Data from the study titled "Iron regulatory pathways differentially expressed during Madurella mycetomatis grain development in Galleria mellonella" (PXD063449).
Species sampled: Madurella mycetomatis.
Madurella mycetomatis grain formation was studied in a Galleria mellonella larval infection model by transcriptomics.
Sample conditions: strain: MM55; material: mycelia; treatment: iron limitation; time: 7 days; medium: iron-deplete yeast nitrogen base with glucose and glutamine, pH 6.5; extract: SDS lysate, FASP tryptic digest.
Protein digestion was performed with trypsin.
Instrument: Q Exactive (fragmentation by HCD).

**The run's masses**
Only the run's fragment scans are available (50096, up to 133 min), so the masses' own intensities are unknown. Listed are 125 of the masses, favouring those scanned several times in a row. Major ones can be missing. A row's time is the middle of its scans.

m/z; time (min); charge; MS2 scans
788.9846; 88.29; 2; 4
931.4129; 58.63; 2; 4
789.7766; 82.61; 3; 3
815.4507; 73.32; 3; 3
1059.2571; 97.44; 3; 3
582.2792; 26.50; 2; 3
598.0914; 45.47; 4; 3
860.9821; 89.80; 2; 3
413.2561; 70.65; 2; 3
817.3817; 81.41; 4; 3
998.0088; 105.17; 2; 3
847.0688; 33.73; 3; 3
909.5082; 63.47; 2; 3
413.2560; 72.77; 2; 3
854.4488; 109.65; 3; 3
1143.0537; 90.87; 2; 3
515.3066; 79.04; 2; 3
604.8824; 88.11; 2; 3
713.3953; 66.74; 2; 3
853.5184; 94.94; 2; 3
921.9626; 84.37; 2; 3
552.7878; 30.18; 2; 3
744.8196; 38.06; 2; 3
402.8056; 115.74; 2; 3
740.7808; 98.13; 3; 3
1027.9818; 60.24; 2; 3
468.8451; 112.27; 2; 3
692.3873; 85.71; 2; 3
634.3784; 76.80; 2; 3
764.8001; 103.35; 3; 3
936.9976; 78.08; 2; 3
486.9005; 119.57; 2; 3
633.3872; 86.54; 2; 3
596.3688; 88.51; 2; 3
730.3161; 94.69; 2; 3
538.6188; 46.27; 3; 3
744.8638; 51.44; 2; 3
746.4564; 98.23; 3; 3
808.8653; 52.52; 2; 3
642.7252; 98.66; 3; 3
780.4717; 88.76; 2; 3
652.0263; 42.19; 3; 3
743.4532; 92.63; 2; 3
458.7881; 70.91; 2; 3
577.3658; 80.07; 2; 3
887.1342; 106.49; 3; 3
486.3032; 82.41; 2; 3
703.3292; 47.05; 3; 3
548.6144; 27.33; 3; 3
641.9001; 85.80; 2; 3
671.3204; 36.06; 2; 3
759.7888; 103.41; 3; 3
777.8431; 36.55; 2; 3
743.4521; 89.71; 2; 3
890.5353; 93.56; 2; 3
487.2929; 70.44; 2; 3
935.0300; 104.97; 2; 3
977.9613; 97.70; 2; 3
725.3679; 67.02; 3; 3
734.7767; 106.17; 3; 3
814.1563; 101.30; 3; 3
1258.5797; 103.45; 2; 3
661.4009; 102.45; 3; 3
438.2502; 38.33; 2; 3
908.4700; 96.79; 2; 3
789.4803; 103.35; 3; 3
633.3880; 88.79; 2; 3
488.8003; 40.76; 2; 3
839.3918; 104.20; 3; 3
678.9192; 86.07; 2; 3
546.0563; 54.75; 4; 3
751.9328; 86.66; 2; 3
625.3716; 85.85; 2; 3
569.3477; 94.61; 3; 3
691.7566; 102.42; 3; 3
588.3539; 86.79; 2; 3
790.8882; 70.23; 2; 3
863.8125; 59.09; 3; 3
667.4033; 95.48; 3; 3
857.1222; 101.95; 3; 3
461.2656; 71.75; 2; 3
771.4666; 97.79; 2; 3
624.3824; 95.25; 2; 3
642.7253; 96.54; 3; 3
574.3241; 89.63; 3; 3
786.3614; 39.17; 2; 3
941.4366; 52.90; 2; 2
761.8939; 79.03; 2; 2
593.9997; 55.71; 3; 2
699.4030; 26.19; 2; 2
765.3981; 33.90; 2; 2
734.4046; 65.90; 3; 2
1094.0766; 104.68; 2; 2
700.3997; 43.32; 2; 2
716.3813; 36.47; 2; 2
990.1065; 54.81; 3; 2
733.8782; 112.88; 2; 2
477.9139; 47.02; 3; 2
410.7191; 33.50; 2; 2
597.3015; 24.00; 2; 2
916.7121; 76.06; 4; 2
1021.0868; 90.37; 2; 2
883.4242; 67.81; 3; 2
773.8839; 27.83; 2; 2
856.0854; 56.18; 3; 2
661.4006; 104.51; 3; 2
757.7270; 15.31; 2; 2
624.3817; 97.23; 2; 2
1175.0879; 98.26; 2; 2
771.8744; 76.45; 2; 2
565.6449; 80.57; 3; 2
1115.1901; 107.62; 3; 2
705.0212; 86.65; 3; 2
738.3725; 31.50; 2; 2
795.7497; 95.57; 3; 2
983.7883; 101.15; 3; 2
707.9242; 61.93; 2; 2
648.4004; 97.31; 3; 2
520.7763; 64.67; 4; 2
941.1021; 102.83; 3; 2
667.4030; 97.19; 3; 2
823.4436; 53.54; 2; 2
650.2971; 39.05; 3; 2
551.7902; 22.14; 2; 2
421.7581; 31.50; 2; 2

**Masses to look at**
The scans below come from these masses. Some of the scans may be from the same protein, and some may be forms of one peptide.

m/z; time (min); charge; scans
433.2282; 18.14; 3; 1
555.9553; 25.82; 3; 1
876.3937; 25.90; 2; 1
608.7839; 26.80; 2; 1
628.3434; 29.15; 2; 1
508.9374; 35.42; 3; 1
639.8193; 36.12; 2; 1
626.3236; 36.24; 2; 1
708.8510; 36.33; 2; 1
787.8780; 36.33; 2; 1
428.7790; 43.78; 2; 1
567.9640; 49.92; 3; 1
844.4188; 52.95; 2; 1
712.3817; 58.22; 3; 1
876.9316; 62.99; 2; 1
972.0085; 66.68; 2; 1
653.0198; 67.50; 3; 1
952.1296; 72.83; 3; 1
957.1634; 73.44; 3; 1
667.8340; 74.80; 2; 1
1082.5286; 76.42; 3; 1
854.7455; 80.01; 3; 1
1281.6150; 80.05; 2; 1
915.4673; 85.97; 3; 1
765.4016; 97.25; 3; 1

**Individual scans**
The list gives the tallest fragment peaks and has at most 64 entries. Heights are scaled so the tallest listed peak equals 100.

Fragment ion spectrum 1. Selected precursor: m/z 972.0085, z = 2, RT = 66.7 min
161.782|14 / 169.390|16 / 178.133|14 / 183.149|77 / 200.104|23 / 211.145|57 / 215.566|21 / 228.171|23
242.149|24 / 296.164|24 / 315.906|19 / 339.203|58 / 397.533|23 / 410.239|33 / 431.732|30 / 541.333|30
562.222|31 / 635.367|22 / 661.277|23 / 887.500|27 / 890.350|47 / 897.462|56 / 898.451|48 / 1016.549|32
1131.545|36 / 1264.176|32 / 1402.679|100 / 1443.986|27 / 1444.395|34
Call: KVLATGPGYEDVGDPLQAL (confidence 60%) or another sequence or form (confidence 40%)
Source protein: Anthranilate synthase component 1 (MMYC01_203899, A0A175WBT2), if the peptide is right
Fragment assignments:
541.333: y5
228.171: b2
887.500: b9
1016.549: b10
1402.679: b14
211.145: b2-NH3
897.462: b18-H2O(2+)
339.203: int PLQ
410.239: int PLQA

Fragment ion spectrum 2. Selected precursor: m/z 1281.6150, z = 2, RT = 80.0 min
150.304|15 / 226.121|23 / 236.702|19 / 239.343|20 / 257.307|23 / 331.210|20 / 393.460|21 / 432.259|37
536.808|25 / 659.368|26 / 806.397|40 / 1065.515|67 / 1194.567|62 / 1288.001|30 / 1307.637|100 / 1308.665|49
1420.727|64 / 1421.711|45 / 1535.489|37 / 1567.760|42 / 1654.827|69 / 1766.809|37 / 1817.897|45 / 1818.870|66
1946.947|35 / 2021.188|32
Call: LSN(+0.98)GATAEYSFLLESATGSTETVGR (confidence 90%)
Source protein: Anthranilate synthase component 1 (MMYC01_203899, A0A175WBT2)
Fragment assignments:
331.210: y3
432.259: y4
806.397: y8
1065.515: y11
1194.567: y12
1307.637: y13
1420.727: y14
1654.827: y16
1817.897: y17
1946.947: y18

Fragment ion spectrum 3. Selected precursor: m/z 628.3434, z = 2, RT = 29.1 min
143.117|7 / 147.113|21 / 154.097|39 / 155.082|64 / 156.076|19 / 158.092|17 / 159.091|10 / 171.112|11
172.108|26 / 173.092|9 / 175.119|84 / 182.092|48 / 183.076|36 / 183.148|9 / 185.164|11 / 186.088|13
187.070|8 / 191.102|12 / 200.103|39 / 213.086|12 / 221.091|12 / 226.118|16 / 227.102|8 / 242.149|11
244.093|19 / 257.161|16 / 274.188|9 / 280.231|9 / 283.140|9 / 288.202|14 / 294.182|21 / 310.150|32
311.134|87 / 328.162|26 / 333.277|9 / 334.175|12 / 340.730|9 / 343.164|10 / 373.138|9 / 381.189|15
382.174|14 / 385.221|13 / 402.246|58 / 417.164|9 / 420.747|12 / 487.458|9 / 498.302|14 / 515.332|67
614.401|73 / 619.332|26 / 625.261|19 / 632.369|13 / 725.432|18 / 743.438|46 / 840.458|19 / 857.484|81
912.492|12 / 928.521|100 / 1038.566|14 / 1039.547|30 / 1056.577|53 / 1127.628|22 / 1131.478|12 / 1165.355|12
Call: QAQANEVLGAVR (confidence 99%)
Source protein: Protein transport protein SSO2 (MMYC01_208412, A0A175VS06)
Fragment assignments:
175.119: y1
274.188: y2
402.246: y4
515.332: y5
614.401: y6
743.438: y7
857.484: y8
928.521: y9
1056.577: y10
200.103: b2
328.162: b3
158.092: y1-NH3
257.161: y2-NH3
385.221: y4-NH3
498.302: y5-NH3
725.432: y7-H2O
840.458: y8-NH3
1038.566: y10-H2O
1039.547: y10-NH3
182.092: b2-H2O
183.076: b2-NH3
310.150: b3-H2O
311.134: b3-NH3
381.189: b4-H2O
382.174: b4-NH3
625.261: b6-NH3
172.108: a2
619.332: precursor-H2O(2+)
143.117: int LG-CO
171.112: int LG
186.088: int AN
242.149: int LGA
244.093: int NE

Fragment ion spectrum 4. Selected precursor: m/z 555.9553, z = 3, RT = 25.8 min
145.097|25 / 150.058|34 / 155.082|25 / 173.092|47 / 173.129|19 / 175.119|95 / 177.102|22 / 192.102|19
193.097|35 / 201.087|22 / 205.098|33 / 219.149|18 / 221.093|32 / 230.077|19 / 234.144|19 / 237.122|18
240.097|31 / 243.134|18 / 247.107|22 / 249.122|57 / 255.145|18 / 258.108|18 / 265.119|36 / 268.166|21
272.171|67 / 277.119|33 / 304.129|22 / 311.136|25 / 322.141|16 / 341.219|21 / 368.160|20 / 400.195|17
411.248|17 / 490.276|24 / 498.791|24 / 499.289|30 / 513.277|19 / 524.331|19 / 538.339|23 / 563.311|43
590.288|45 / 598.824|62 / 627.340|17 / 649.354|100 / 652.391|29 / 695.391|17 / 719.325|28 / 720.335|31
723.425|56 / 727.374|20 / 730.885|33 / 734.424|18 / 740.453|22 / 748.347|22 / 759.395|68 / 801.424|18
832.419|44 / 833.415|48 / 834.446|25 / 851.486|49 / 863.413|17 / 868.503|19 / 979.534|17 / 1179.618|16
Call: FGYTAEQQAQLRPR picked at isotope +1 (confidence 99%)
Source protein: Anthranilate synthase component 1 (MMYC01_203899, A0A175WBT2)
Fragment assignments:
175.119: y1
272.171: y2
740.453: y6
868.503: y7
498.791: y8(2+)
563.311: y9(2+)
598.824: y10(2+)
649.354: y11(2+)
730.885: y12(2+)
759.395: y13(2+)
205.098: b2
368.160: b3
255.145: y2-NH3
411.248: y3-NH3
524.331: y4-NH3
652.391: y5-NH3
723.425: y6-NH3
851.486: y7-NH3
979.534: y8-NH3
490.276: y8-NH3(2+)
1179.618: y10-NH3
177.102: a2
145.097: int TA-CO
155.082: int TA-H2O
173.092: int TA
193.097: int GY-CO
201.087: int AE
221.093: int GY
237.122: int YT-CO
240.097: int EQ-H2O
247.107: int YT-H2O
258.108: int EQ
265.119: int YT
304.129: int GYT-H2O
322.141: int GYT
499.289: y8(2+)+i

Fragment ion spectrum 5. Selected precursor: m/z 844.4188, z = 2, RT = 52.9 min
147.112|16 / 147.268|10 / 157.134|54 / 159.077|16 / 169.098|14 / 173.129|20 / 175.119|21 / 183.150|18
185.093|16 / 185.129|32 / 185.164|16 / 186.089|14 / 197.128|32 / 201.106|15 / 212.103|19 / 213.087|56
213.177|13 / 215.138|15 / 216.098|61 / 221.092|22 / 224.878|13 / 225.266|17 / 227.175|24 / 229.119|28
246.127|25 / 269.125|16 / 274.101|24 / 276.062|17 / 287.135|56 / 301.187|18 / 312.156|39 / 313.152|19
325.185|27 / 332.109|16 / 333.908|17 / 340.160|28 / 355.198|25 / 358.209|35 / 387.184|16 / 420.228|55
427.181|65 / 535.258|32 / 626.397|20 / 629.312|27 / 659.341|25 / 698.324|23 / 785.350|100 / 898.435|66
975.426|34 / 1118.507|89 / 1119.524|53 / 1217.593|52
Call: ALTGGAVGYISYDC(+57.02)IK (confidence 99%)
Source protein: Anthranilate synthase component 1 (MMYC01_203899, A0A175WBT2)
Fragment assignments:
147.112: y1
420.228: y3
535.258: y4
698.324: y5
785.350: y6
898.435: y7
1118.507: y9
1217.593: y10
185.129: b2
325.185: b4-H2O
157.134: a2
186.089: int GGA
216.098: int TGG
287.135: int TGGA

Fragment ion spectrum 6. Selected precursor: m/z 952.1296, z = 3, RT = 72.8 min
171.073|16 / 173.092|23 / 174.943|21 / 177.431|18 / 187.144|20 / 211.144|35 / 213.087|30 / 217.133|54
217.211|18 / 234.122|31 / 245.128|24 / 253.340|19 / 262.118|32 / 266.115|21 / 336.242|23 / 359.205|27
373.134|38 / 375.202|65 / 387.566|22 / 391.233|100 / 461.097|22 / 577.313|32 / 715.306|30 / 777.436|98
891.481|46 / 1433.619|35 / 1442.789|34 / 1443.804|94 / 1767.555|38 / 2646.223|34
Call: not identified

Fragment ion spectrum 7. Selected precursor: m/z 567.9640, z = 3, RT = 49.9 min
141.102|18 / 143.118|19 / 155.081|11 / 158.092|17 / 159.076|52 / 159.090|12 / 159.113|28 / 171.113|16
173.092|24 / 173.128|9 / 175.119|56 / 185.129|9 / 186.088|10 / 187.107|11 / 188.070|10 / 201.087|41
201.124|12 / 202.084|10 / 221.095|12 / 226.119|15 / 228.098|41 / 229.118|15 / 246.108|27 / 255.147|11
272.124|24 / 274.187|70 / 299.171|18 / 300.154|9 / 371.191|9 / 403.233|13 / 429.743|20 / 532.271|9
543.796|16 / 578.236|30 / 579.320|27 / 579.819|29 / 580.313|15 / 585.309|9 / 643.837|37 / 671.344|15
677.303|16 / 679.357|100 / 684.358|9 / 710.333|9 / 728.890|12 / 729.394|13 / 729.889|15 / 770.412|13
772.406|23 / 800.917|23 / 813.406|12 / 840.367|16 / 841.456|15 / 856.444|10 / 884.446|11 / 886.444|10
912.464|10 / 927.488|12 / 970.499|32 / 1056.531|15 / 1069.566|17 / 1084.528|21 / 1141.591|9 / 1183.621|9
Call: TGSVAEAVEAVREEVR (confidence 99%)
Source protein: Delta(24)-sterol reductase (MMYC01_200005, A0A150AST1)
Fragment assignments:
175.119: y1
274.187: y2
403.233: y3
532.271: y4
429.743: y7(2+)
543.796: y9(2+)
579.320: y10(2+)
643.837: y11(2+)
679.357: y12(2+)
728.890: y13(2+)
772.406: y14(2+)
800.917: y15(2+)
159.076: b2
246.108: b3
158.092: y1-NH3
671.344: y5-NH3
770.412: y6-NH3
841.456: y7-NH3
970.499: y8-NH3
1069.566: y9-NH3
228.098: b3-H2O
143.118: int VA-CO
159.113: int SV-CO
171.113: int VA
173.092: int AE-CO
187.107: int SV
201.087: int AE
201.124: int VE-CO
229.118: int VE
272.124: int AEA
300.154: int VAE
371.191: int VAEA
579.819: y10(2+)+i
729.394: y13(2+)+i
729.889: y13(2+)+2i

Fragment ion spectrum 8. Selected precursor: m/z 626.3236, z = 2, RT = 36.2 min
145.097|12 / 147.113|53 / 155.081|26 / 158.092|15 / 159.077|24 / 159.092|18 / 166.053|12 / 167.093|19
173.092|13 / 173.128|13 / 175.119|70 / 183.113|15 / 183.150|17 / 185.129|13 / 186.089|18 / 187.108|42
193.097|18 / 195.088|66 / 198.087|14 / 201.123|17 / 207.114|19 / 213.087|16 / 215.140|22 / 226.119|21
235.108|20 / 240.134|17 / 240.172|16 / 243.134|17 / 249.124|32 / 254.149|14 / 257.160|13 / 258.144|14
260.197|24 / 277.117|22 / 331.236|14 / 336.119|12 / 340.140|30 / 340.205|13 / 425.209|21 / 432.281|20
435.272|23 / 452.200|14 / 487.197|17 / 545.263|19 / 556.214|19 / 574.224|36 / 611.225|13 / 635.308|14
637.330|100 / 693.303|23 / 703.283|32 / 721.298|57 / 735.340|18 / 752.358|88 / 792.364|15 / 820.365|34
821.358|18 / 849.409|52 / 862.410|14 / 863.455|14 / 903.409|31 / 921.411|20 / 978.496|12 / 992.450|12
Call: HGYESFVTALK (confidence 99%)
Source protein: Anthranilate synthase component 1 (MMYC01_203899, A0A175WBT2)
Fragment assignments:
147.113: y1
260.197: y2
331.236: y3
432.281: y4
195.088: b2
487.197: b4
574.224: b5
721.298: b6
820.365: b7
921.411: b8
992.450: b9
340.140: b3-H2O
556.214: b5-H2O
703.283: b6-H2O
903.409: b8-H2O
452.200: b8-H2O(2+)
167.093: a2
693.303: a6

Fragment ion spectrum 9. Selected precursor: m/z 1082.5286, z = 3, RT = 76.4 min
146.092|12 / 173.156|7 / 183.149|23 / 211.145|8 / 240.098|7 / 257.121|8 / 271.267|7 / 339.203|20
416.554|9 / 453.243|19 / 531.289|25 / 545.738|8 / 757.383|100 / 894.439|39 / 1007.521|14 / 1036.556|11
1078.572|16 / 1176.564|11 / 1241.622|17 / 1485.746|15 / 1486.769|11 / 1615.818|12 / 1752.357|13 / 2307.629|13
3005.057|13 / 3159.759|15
Call: QQPIQNFVVFDGGAMEGSVYALHPEGELGR (confidence 60%) or another sequence or form (confidence 40%)
Source protein: Ubiquitin-like 1-activating enzyme E1A (MMYC01_204965, A0A175W4X4), if the peptide is right
Fragment assignments:
531.289: y5
757.383: y7
894.439: y8
1007.521: y9
1078.572: y10
1241.622: y11
257.121: b2
240.098: b2-NH3
1036.556: b9-H2O
183.149: int PI-CO
211.145: int PI
339.203: int QPI
453.243: int PIQN

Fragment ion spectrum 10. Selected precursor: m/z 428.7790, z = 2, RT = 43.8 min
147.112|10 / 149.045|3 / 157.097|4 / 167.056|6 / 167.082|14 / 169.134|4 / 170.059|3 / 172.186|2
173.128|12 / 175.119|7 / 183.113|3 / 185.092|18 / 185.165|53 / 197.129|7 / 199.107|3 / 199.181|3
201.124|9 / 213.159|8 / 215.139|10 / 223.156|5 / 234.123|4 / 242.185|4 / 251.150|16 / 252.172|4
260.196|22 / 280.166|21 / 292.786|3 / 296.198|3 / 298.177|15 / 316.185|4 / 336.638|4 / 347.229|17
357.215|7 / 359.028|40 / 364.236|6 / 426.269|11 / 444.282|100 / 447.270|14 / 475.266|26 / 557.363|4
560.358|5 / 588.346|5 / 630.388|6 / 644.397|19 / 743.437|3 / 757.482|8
Call: VISIPSLK (confidence 99%)
Source protein: Anthranilate synthase component 1 (MMYC01_203899, A0A175WBT2)
Fragment assignments:
147.112: y1
260.196: y2
347.229: y3
444.282: y4
557.363: y5
644.397: y6
757.482: y7
213.159: b2
242.185: y2-H2O
426.269: y4-H2O
185.165: a2
157.097: int PS-CO
167.082: int PS-H2O
173.128: int IS-CO
183.113: int IS-H2O
185.092: int PS
201.124: int IS
280.166: int SIP-H2O
298.177: int SIP

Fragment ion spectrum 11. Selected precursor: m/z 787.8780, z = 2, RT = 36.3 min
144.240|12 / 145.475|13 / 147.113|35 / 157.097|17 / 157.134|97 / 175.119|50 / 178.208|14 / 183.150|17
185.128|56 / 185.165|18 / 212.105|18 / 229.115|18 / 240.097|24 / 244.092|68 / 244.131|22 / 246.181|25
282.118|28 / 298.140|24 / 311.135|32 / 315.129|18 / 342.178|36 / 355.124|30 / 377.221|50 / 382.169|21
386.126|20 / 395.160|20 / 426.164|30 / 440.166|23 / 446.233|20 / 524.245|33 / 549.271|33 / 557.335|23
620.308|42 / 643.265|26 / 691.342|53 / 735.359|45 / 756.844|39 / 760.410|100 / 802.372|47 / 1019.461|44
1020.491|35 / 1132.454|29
Call: AIDQQAEQAAGDMVK (confidence 99%)
Source protein: Protein transport protein SSO2 (MMYC01_208412, A0A175VS06)
Fragment assignments:
147.113: y1
246.181: y2
377.221: y3
549.271: y5
620.308: y6
691.342: y7
185.128: b2
802.372: y8-NH3
157.134: a2
244.092: int AGD
315.129: int AAGD

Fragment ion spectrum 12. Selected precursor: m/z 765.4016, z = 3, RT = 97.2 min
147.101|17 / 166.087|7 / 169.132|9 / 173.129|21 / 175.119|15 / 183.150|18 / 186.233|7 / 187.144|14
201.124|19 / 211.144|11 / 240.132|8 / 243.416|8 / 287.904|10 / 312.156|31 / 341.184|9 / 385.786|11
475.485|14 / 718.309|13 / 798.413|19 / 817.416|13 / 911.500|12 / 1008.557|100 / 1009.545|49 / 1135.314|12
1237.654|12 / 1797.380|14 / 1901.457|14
Call: TVAPAAEAPVDYVPLAEYLFR picked at isotope +2 (confidence 90%)
Source protein: Delta(24)-sterol reductase (MMYC01_200005, A0A150AST1)
Fragment assignments:
175.119: y1
798.413: y6
911.500: y7
1008.557: y8
201.124: b2
173.129: a2
312.156: int PVD

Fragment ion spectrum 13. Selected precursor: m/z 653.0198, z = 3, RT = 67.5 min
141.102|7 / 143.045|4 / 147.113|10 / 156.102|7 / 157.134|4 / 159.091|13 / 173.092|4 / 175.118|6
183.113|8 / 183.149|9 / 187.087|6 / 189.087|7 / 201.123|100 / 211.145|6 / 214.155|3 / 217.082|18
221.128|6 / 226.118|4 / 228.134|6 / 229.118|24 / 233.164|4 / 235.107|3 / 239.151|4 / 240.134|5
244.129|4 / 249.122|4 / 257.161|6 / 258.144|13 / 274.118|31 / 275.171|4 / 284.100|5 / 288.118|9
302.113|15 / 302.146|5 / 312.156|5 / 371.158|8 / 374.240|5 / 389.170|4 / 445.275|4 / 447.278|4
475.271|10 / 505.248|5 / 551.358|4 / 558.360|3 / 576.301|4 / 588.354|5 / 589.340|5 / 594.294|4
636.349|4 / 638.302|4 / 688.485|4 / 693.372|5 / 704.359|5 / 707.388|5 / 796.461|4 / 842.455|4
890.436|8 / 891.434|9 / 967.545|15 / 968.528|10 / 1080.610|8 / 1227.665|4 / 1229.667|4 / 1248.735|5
Call: DIISEATFLGNHTLAVQK (confidence 99%)
Source protein: Cytochrome c oxidase subunit 3 (cox3, I6NV55)
Fragment assignments:
147.113: y1
275.171: y2
374.240: y3
445.275: y4
558.360: y5
796.461: y7
967.545: y9
1080.610: y10
1227.665: y11
229.118: b2
257.161: y2-H2O
258.144: y2-NH3
475.271: y9-H2O(2+)
201.123: a2
288.118: int SEA

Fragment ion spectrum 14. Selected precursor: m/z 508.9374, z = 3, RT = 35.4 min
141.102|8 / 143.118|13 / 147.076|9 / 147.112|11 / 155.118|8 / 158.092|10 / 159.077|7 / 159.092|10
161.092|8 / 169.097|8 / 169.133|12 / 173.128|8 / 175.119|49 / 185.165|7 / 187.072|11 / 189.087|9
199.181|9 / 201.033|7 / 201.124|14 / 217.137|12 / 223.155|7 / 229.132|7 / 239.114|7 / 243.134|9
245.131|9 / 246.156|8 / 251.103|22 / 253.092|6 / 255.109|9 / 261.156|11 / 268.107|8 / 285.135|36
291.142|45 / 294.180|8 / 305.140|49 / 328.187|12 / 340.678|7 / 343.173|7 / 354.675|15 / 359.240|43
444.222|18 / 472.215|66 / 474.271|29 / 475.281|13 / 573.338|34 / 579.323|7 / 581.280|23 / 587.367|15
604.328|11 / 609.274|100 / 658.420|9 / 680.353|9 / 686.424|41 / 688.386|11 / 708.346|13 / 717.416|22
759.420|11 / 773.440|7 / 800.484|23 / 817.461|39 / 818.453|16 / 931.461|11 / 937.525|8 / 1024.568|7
Call: DRAEHVMLVDLAR (confidence 99%)
Source protein: Anthranilate synthase component 1 (MMYC01_203899, A0A175WBT2)
Fragment assignments:
175.119: y1
246.156: y2
359.240: y3
474.271: y4
573.338: y5
686.424: y6
817.461: y7
343.173: b3
472.215: b4
609.274: b5
305.140: b5(2+)
708.346: b6
354.675: b6(2+)
158.092: y1-NH3
229.132: y2-NH3
255.109: b2-NH3
444.222: a4
581.280: a5
680.353: a6
217.137: int ML-CO
245.131: int ML
328.187: int LVD

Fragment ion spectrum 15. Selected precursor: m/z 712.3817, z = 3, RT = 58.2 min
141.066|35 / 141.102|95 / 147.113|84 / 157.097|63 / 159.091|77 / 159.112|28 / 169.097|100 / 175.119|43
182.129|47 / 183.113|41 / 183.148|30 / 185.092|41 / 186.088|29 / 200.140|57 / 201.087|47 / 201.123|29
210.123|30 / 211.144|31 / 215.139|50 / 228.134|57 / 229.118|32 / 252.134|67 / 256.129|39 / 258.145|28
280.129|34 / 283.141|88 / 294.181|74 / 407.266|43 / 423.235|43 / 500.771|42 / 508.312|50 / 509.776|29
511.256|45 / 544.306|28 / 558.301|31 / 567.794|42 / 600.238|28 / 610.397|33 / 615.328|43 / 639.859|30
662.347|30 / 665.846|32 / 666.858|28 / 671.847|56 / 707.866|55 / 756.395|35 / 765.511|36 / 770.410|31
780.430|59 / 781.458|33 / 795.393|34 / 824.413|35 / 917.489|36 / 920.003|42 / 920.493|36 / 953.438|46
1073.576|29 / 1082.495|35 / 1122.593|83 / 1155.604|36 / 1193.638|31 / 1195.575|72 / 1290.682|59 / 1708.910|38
Call: (+42.01)-ASPANLDIRPAAAEAHTLFK (confidence 90%)
Source protein: Anthranilate synthase component 1 (MMYC01_203899, A0A175WBT2)
Fragment assignments:
147.113: y1
294.181: y2
407.266: y3
508.312: y4
423.235: y7(2+)
1155.604: y11
770.410: y14(2+)
201.087: b2
824.413: b8
1290.682: b13
280.129: b3-H2O

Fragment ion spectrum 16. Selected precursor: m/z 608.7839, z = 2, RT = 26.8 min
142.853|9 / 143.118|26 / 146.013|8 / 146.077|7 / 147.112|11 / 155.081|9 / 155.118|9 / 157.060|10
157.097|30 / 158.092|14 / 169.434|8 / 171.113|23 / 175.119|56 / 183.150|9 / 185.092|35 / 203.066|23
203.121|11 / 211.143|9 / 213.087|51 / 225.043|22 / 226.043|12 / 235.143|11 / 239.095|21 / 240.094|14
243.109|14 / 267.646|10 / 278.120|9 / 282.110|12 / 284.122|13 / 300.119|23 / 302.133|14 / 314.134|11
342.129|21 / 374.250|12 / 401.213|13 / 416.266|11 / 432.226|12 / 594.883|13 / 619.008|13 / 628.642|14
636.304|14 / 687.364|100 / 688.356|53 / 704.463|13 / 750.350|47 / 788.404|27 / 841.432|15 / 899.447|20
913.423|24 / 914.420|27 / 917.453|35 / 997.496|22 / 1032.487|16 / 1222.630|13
Call: SPDETPLGMNR (confidence 99%)
Source protein: Ubiquitin-like 1-activating enzyme E1A (MMYC01_204965, A0A175W4X4)
Fragment assignments:
175.119: y1
687.364: y6
788.404: y7
917.453: y8
1032.487: y9
185.092: b2
300.119: b3
158.092: y1-NH3
899.447: y8-H2O
282.110: b3-H2O
157.097: a2
342.129: int PDE

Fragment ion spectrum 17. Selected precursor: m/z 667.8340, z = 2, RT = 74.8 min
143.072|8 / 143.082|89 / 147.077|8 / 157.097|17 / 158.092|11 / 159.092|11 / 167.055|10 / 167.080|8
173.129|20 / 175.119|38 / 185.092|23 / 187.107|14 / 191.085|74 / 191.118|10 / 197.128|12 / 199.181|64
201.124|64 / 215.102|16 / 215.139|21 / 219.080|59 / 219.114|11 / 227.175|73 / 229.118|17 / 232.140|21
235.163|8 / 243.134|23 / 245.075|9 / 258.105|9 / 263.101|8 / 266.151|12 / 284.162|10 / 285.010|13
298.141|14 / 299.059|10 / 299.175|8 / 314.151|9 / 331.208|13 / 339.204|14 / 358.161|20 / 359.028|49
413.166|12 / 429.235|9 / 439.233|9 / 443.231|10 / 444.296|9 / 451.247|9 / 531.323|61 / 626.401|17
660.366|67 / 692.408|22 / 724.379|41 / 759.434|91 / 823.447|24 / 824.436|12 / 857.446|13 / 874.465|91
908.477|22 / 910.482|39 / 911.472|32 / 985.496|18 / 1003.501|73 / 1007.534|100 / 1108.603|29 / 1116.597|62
Call: SMLEDVESLVGR (confidence 99%)
Source protein: SET domain and MYND-type zinc finger protein 6 (MMYC01_210101, A0A175VPA4)
Fragment assignments:
175.119: y1
232.140: y2
331.208: y3
444.296: y4
531.323: y5
660.366: y6
759.434: y7
874.465: y8
1003.501: y9
1116.597: y10
219.080: b2
158.092: y1-NH3
857.446: y8-NH3
985.496: y9-H2O
314.151: b3-H2O
191.085: a2
358.161: int LED
429.235: int VESL
Further peaks fit a co-eluting peptide: LLVPSVGPFFTR (2+, m/z 666.89): b2 227.175, y6 724.379, y7 823.447, y8 910.482, y9 1007.534

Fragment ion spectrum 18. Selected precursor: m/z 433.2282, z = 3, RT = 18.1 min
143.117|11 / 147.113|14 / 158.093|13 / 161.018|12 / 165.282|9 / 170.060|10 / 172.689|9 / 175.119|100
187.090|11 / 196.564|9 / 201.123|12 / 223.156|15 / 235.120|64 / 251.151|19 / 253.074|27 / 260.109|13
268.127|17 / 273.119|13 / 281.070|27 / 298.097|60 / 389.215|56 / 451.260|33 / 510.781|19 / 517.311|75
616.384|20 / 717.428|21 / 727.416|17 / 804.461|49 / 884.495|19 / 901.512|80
Call: VC(+57.02)HPSTVKVDR (confidence 99%)
Source protein: Anthranilate synthase component 1 (MMYC01_203899, A0A175WBT2)
Fragment assignments:
175.119: y1
389.215: y3
517.311: y4
616.384: y5
717.428: y6
804.461: y7
901.512: y8
451.260: y8(2+)
260.109: b2
158.093: y1-NH3
273.119: y2-NH3
884.495: y8-NH3
510.781: y9-H2O(2+)
201.123: int TV
235.120: int HP
298.097: int C(+57.02)H

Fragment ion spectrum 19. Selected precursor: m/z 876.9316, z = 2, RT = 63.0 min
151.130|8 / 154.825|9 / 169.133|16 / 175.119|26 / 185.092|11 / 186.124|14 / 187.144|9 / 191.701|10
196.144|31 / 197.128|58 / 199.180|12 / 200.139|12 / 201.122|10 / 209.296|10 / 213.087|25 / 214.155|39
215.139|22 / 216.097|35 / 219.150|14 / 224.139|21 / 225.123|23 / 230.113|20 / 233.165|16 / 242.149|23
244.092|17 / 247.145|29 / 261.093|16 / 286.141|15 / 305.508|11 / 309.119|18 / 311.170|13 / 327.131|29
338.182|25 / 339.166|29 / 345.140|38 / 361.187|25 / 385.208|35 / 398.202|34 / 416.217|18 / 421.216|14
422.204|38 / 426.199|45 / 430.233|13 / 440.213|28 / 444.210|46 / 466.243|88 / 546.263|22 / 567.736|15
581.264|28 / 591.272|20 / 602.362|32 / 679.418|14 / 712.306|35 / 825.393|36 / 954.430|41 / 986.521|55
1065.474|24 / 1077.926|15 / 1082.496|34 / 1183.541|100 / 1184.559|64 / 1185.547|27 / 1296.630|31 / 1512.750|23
Call: QLNTLTQEIMDQYR (confidence 99%)
Source protein: Protein transport protein SSO2 (MMYC01_208412, A0A175VS06)
Fragment assignments:
175.119: y1
338.182: y2
466.243: y3
581.264: y4
712.306: y5
825.393: y6
954.430: y7
1082.496: y8
1183.541: y9
1296.630: y10
242.149: b2
1065.474: y8-NH3
224.139: b2-H2O
225.123: b2-NH3
339.166: b3-NH3
440.213: b4-NH3
214.155: a2

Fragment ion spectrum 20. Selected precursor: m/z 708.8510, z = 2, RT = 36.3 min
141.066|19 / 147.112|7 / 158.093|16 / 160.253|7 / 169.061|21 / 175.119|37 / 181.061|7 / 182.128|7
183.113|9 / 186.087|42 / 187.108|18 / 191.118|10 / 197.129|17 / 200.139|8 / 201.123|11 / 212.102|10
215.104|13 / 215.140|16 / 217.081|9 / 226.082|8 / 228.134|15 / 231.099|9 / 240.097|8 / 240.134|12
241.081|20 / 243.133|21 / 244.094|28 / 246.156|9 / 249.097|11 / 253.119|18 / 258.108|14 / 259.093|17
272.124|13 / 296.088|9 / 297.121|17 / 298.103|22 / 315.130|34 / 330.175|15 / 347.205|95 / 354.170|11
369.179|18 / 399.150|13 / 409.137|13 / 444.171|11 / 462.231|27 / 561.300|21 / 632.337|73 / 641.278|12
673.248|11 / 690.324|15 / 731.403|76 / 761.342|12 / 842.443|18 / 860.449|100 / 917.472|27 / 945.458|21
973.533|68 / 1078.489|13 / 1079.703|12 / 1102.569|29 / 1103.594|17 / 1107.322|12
Call: ANEELEVAVDTAR (confidence 99%)
Source protein: Protein transport protein SSO2 (MMYC01_208412, A0A175VS06)
Fragment assignments:
175.119: y1
246.156: y2
347.205: y3
462.231: y4
561.300: y5
632.337: y6
731.403: y7
860.449: y8
973.533: y9
1102.569: y10
186.087: b2
315.130: b3
444.171: b4
330.175: y3-NH3
842.443: y8-H2O
169.061: b2-NH3
297.121: b3-H2O
298.103: b3-NH3
158.093: a2
187.108: int VD-CO
215.104: int VD
215.140: int EL-CO
217.081: int DT
226.082: int NE-H2O
231.099: int EE-CO
241.081: int EE-H2O
243.133: int EL
244.094: int NE
259.093: int EE

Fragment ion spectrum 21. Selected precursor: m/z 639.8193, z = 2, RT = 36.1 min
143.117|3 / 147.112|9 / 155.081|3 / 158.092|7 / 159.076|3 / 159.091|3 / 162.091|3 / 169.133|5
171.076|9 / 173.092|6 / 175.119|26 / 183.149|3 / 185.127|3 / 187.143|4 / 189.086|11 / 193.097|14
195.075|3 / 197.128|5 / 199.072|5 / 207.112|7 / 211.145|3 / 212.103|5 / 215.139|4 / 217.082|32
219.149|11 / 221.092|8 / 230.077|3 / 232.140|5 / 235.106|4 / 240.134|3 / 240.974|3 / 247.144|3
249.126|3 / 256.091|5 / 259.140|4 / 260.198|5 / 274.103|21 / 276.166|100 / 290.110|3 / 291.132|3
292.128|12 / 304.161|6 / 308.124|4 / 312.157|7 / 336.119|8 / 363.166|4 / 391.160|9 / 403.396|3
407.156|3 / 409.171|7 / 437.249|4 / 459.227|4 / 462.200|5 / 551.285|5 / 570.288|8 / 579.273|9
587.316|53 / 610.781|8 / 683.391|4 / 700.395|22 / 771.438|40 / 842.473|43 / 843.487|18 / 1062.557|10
Call: TDGYAALPVDTR (confidence 99%)
Source protein: Anthranilate synthase component 1 (MMYC01_203899, A0A175WBT2)
Fragment assignments:
175.119: y1
276.166: y2
587.316: y5
700.395: y6
771.438: y7
842.473: y8
1062.557: y10
217.082: b2
274.103: b3
158.092: y1-NH3
259.140: y2-NH3
570.288: y5-NH3
199.072: b2-H2O
256.091: b3-H2O
189.086: a2
169.133: int PV-CO
183.149: int LP-CO
185.127: int AL
193.097: int GY-CO
197.128: int PV
207.112: int YA-CO
211.145: int LP
221.092: int GY
235.106: int YA
292.128: int GYA
312.157: int PVD
336.119: int DGY
363.166: int GYAA
407.156: int DGYA

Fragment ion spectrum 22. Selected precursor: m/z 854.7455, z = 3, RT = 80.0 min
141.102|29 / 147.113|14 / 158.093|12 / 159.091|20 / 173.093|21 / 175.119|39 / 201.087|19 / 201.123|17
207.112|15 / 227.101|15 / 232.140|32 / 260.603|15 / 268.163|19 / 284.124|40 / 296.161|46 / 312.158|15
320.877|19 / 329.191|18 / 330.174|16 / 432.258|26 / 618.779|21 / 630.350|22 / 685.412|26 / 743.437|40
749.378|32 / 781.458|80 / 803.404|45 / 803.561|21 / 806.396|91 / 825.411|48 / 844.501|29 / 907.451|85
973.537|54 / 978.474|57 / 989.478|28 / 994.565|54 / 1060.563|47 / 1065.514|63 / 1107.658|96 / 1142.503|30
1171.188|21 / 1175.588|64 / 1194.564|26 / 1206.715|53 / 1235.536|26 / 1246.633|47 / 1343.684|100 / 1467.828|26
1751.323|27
Same neutral mass as scan 2, at another charge and at about the same time. Shared peaks include scan 2's y4, y8, y11 and y12.
Call: LSN(+0.98)GATAEYSFLLESATGSTETVGR (confidence 90%)
Source protein: Anthranilate synthase component 1 (MMYC01_203899, A0A175WBT2)
Fragment assignments:
175.119: y1
232.140: y2
432.258: y4
749.378: y7
806.396: y8
907.451: y9
978.474: y10
1065.514: y11
1194.564: y12
201.123: b2
1142.503: b11
158.093: y1-NH3

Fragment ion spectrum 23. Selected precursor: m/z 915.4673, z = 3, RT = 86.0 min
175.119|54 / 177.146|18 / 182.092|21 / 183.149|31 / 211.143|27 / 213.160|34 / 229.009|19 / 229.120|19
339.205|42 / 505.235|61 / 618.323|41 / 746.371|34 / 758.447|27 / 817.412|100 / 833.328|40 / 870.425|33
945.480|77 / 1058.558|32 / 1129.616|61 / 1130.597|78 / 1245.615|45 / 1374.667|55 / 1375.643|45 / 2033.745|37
Call: VLATGPGYEDVGDPLQALQAQLSQDR picked at isotope +3 (confidence 90%)
Source protein: Anthranilate synthase component 1 (MMYC01_203899, A0A175WBT2)
Fragment assignments:
175.119: y1
505.235: y4
618.323: y5
746.371: y6
817.412: y7
945.480: y8
1058.558: y9
1129.616: y10
213.160: b2
870.425: b9-H2O
183.149: int PL-CO
211.143: int PL
339.205: int PLQ

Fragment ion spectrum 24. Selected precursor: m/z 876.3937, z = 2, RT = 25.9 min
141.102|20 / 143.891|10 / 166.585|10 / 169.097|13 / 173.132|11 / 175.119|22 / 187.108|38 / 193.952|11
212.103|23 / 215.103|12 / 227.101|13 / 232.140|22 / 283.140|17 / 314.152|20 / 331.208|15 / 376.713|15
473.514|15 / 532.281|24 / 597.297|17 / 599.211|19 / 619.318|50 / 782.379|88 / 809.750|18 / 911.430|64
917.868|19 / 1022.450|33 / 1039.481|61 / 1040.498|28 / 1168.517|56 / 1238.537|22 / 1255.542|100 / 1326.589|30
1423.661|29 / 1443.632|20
Call: DVGGPASEQEYSSNVGR (confidence 99%)
Source protein: Anthranilate synthase component 1 (MMYC01_203899, A0A175WBT2)
Fragment assignments:
175.119: y1
232.140: y2
331.208: y3
532.281: y5
619.318: y6
782.379: y7
911.430: y8
1039.481: y9
1168.517: y10
1255.542: y11
1326.589: y12
1423.661: y13
215.103: b2
1022.450: y9-NH3
1238.537: y11-NH3
187.108: a2
141.102: int PA-CO
169.097: int PA
212.103: int GGP
283.140: int GGPA

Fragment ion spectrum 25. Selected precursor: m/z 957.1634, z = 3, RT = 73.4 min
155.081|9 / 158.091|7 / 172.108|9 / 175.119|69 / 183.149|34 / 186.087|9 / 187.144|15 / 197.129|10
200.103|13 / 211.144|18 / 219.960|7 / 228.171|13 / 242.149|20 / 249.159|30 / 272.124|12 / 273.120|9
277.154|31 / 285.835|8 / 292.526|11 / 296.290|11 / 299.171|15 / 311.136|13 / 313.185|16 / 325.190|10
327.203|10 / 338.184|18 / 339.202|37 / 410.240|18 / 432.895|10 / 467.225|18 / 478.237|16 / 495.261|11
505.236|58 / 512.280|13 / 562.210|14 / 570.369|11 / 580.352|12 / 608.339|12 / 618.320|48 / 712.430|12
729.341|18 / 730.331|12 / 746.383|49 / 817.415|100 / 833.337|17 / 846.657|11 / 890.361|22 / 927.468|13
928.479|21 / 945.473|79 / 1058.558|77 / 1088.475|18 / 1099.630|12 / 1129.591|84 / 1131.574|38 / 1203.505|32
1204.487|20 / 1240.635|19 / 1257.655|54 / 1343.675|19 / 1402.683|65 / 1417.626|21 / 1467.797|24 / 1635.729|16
Call: KVLATGPGYEDVGDPLQALQAQLSQDR (confidence 99%)
Source protein: Anthranilate synthase component 1 (MMYC01_203899, A0A175WBT2)
Fragment assignments:
175.119: y1
505.236: y4
618.320: y5
746.383: y6
817.415: y7
945.473: y8
1058.558: y9
1129.591: y10
1257.655: y11
1467.797: y13
927.468: y17(2+)
228.171: b2
1131.574: b11
1402.683: b14
158.091: y1-NH3
273.120: y2-NH3
1240.635: y11-NH3
211.144: b2-NH3
155.081: int GP
172.108: int QA-CO
200.103: int QA
242.149: int LQ
272.124: int DVG
313.185: int LQA
339.202: int PLQ
410.240: int PLQA
562.210: int PGYED

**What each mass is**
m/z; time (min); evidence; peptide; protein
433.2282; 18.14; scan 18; VC(+57.02)HPSTVKVDR; Anthranilate synthase component 1 (A0A175WBT2)
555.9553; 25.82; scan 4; FGYTAEQQAQLRPR picked at isotope +1; Anthranilate synthase component 1 (A0A175WBT2)
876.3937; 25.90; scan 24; DVGGPASEQEYSSNVGR; Anthranilate synthase component 1 (A0A175WBT2)
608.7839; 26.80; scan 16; SPDETPLGMNR; Ubiquitin-like 1-activating enzyme E1A (A0A175W4X4)
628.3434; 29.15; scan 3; QAQANEVLGAVR; Protein transport protein SSO2 (A0A175VS06)
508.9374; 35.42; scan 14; DRAEHVMLVDLAR; Anthranilate synthase component 1 (A0A175WBT2)
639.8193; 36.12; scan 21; TDGYAALPVDTR; Anthranilate synthase component 1 (A0A175WBT2)
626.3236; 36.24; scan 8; HGYESFVTALK; Anthranilate synthase component 1 (A0A175WBT2)
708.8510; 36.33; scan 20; ANEELEVAVDTAR; Protein transport protein SSO2 (A0A175VS06)
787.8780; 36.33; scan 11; AIDQQAEQAAGDMVK; Protein transport protein SSO2 (A0A175VS06)
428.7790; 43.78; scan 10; VISIPSLK; Anthranilate synthase component 1 (A0A175WBT2)
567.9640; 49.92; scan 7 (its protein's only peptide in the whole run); TGSVAEAVEAVREEVR; Delta(24)-sterol reductase (A0A150AST1) (rests on one peptide)
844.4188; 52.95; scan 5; ALTGGAVGYISYDC(+57.02)IK; Anthranilate synthase component 1 (A0A175WBT2)
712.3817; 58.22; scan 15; (+42.01)-ASPANLDIRPAAAEAHTLFK; Anthranilate synthase component 1 (A0A175WBT2)
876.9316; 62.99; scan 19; QLNTLTQEIMDQYR; Protein transport protein SSO2 (A0A175VS06)
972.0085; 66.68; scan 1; KVLATGPGYEDVGDPLQAL (uncertain); Anthranilate synthase component 1 (A0A175WBT2), if the peptide is right
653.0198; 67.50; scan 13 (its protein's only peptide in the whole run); DIISEATFLGNHTLAVQK; cox3 (rests on one peptide)
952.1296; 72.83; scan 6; unlabelled; -
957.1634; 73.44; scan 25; KVLATGPGYEDVGDPLQALQAQLSQDR; Anthranilate synthase component 1 (A0A175WBT2)
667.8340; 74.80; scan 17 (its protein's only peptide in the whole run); SMLEDVESLVGR; SET domain and MYND-type zinc finger protein 6 (A0A175VPA4) (rests on one peptide)
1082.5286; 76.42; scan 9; QQPIQNFVVFDGGAMEGSVYALHPEGELGR (uncertain); Ubiquitin-like 1-activating enzyme E1A (A0A175W4X4), if the peptide is right
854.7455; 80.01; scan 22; LSN(+0.98)GATAEYSFLLESATGSTETVGR; Anthranilate synthase component 1 (A0A175WBT2)
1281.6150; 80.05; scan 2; LSN(+0.98)GATAEYSFLLESATGSTETVGR; Anthranilate synthase component 1 (A0A175WBT2)
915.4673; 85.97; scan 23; VLATGPGYEDVGDPLQALQAQLSQDR picked at isotope +3; Anthranilate synthase component 1 (A0A175WBT2)
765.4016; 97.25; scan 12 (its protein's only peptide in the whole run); TVAPAAEAPVDYVPLAEYLFR picked at isotope +2; Delta(24)-sterol reductase (A0A150AST1) (rests on one peptide)

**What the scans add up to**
- Scans 2, 4, 5, 8, 10, 14, 15, 18, 21, 22, 23, 24 and 25: 12 peptides of Anthranilate synthase component 1 (MMYC01_203899, A0A175WBT2). These scans cover residues 2-21, 53-77, 87-121, 124-139, 221-248, 310-335, 367-379 and 385-395 of its 475 residues. Scan 1 may belong here too.
- Scans 3, 11, 19 and 20: 4 peptides of Protein transport protein SSO2 (MMYC01_208412, A0A175VS06). These scans cover residues 96-109, 200-211 and 247-274 of its 430 residues.
- Scans 7 and 12: 2 peptides of Delta(24)-sterol reductase (MMYC01_200005, A0A150AST1). These scans cover residues 162-177 and 230-250 of its 485 residues.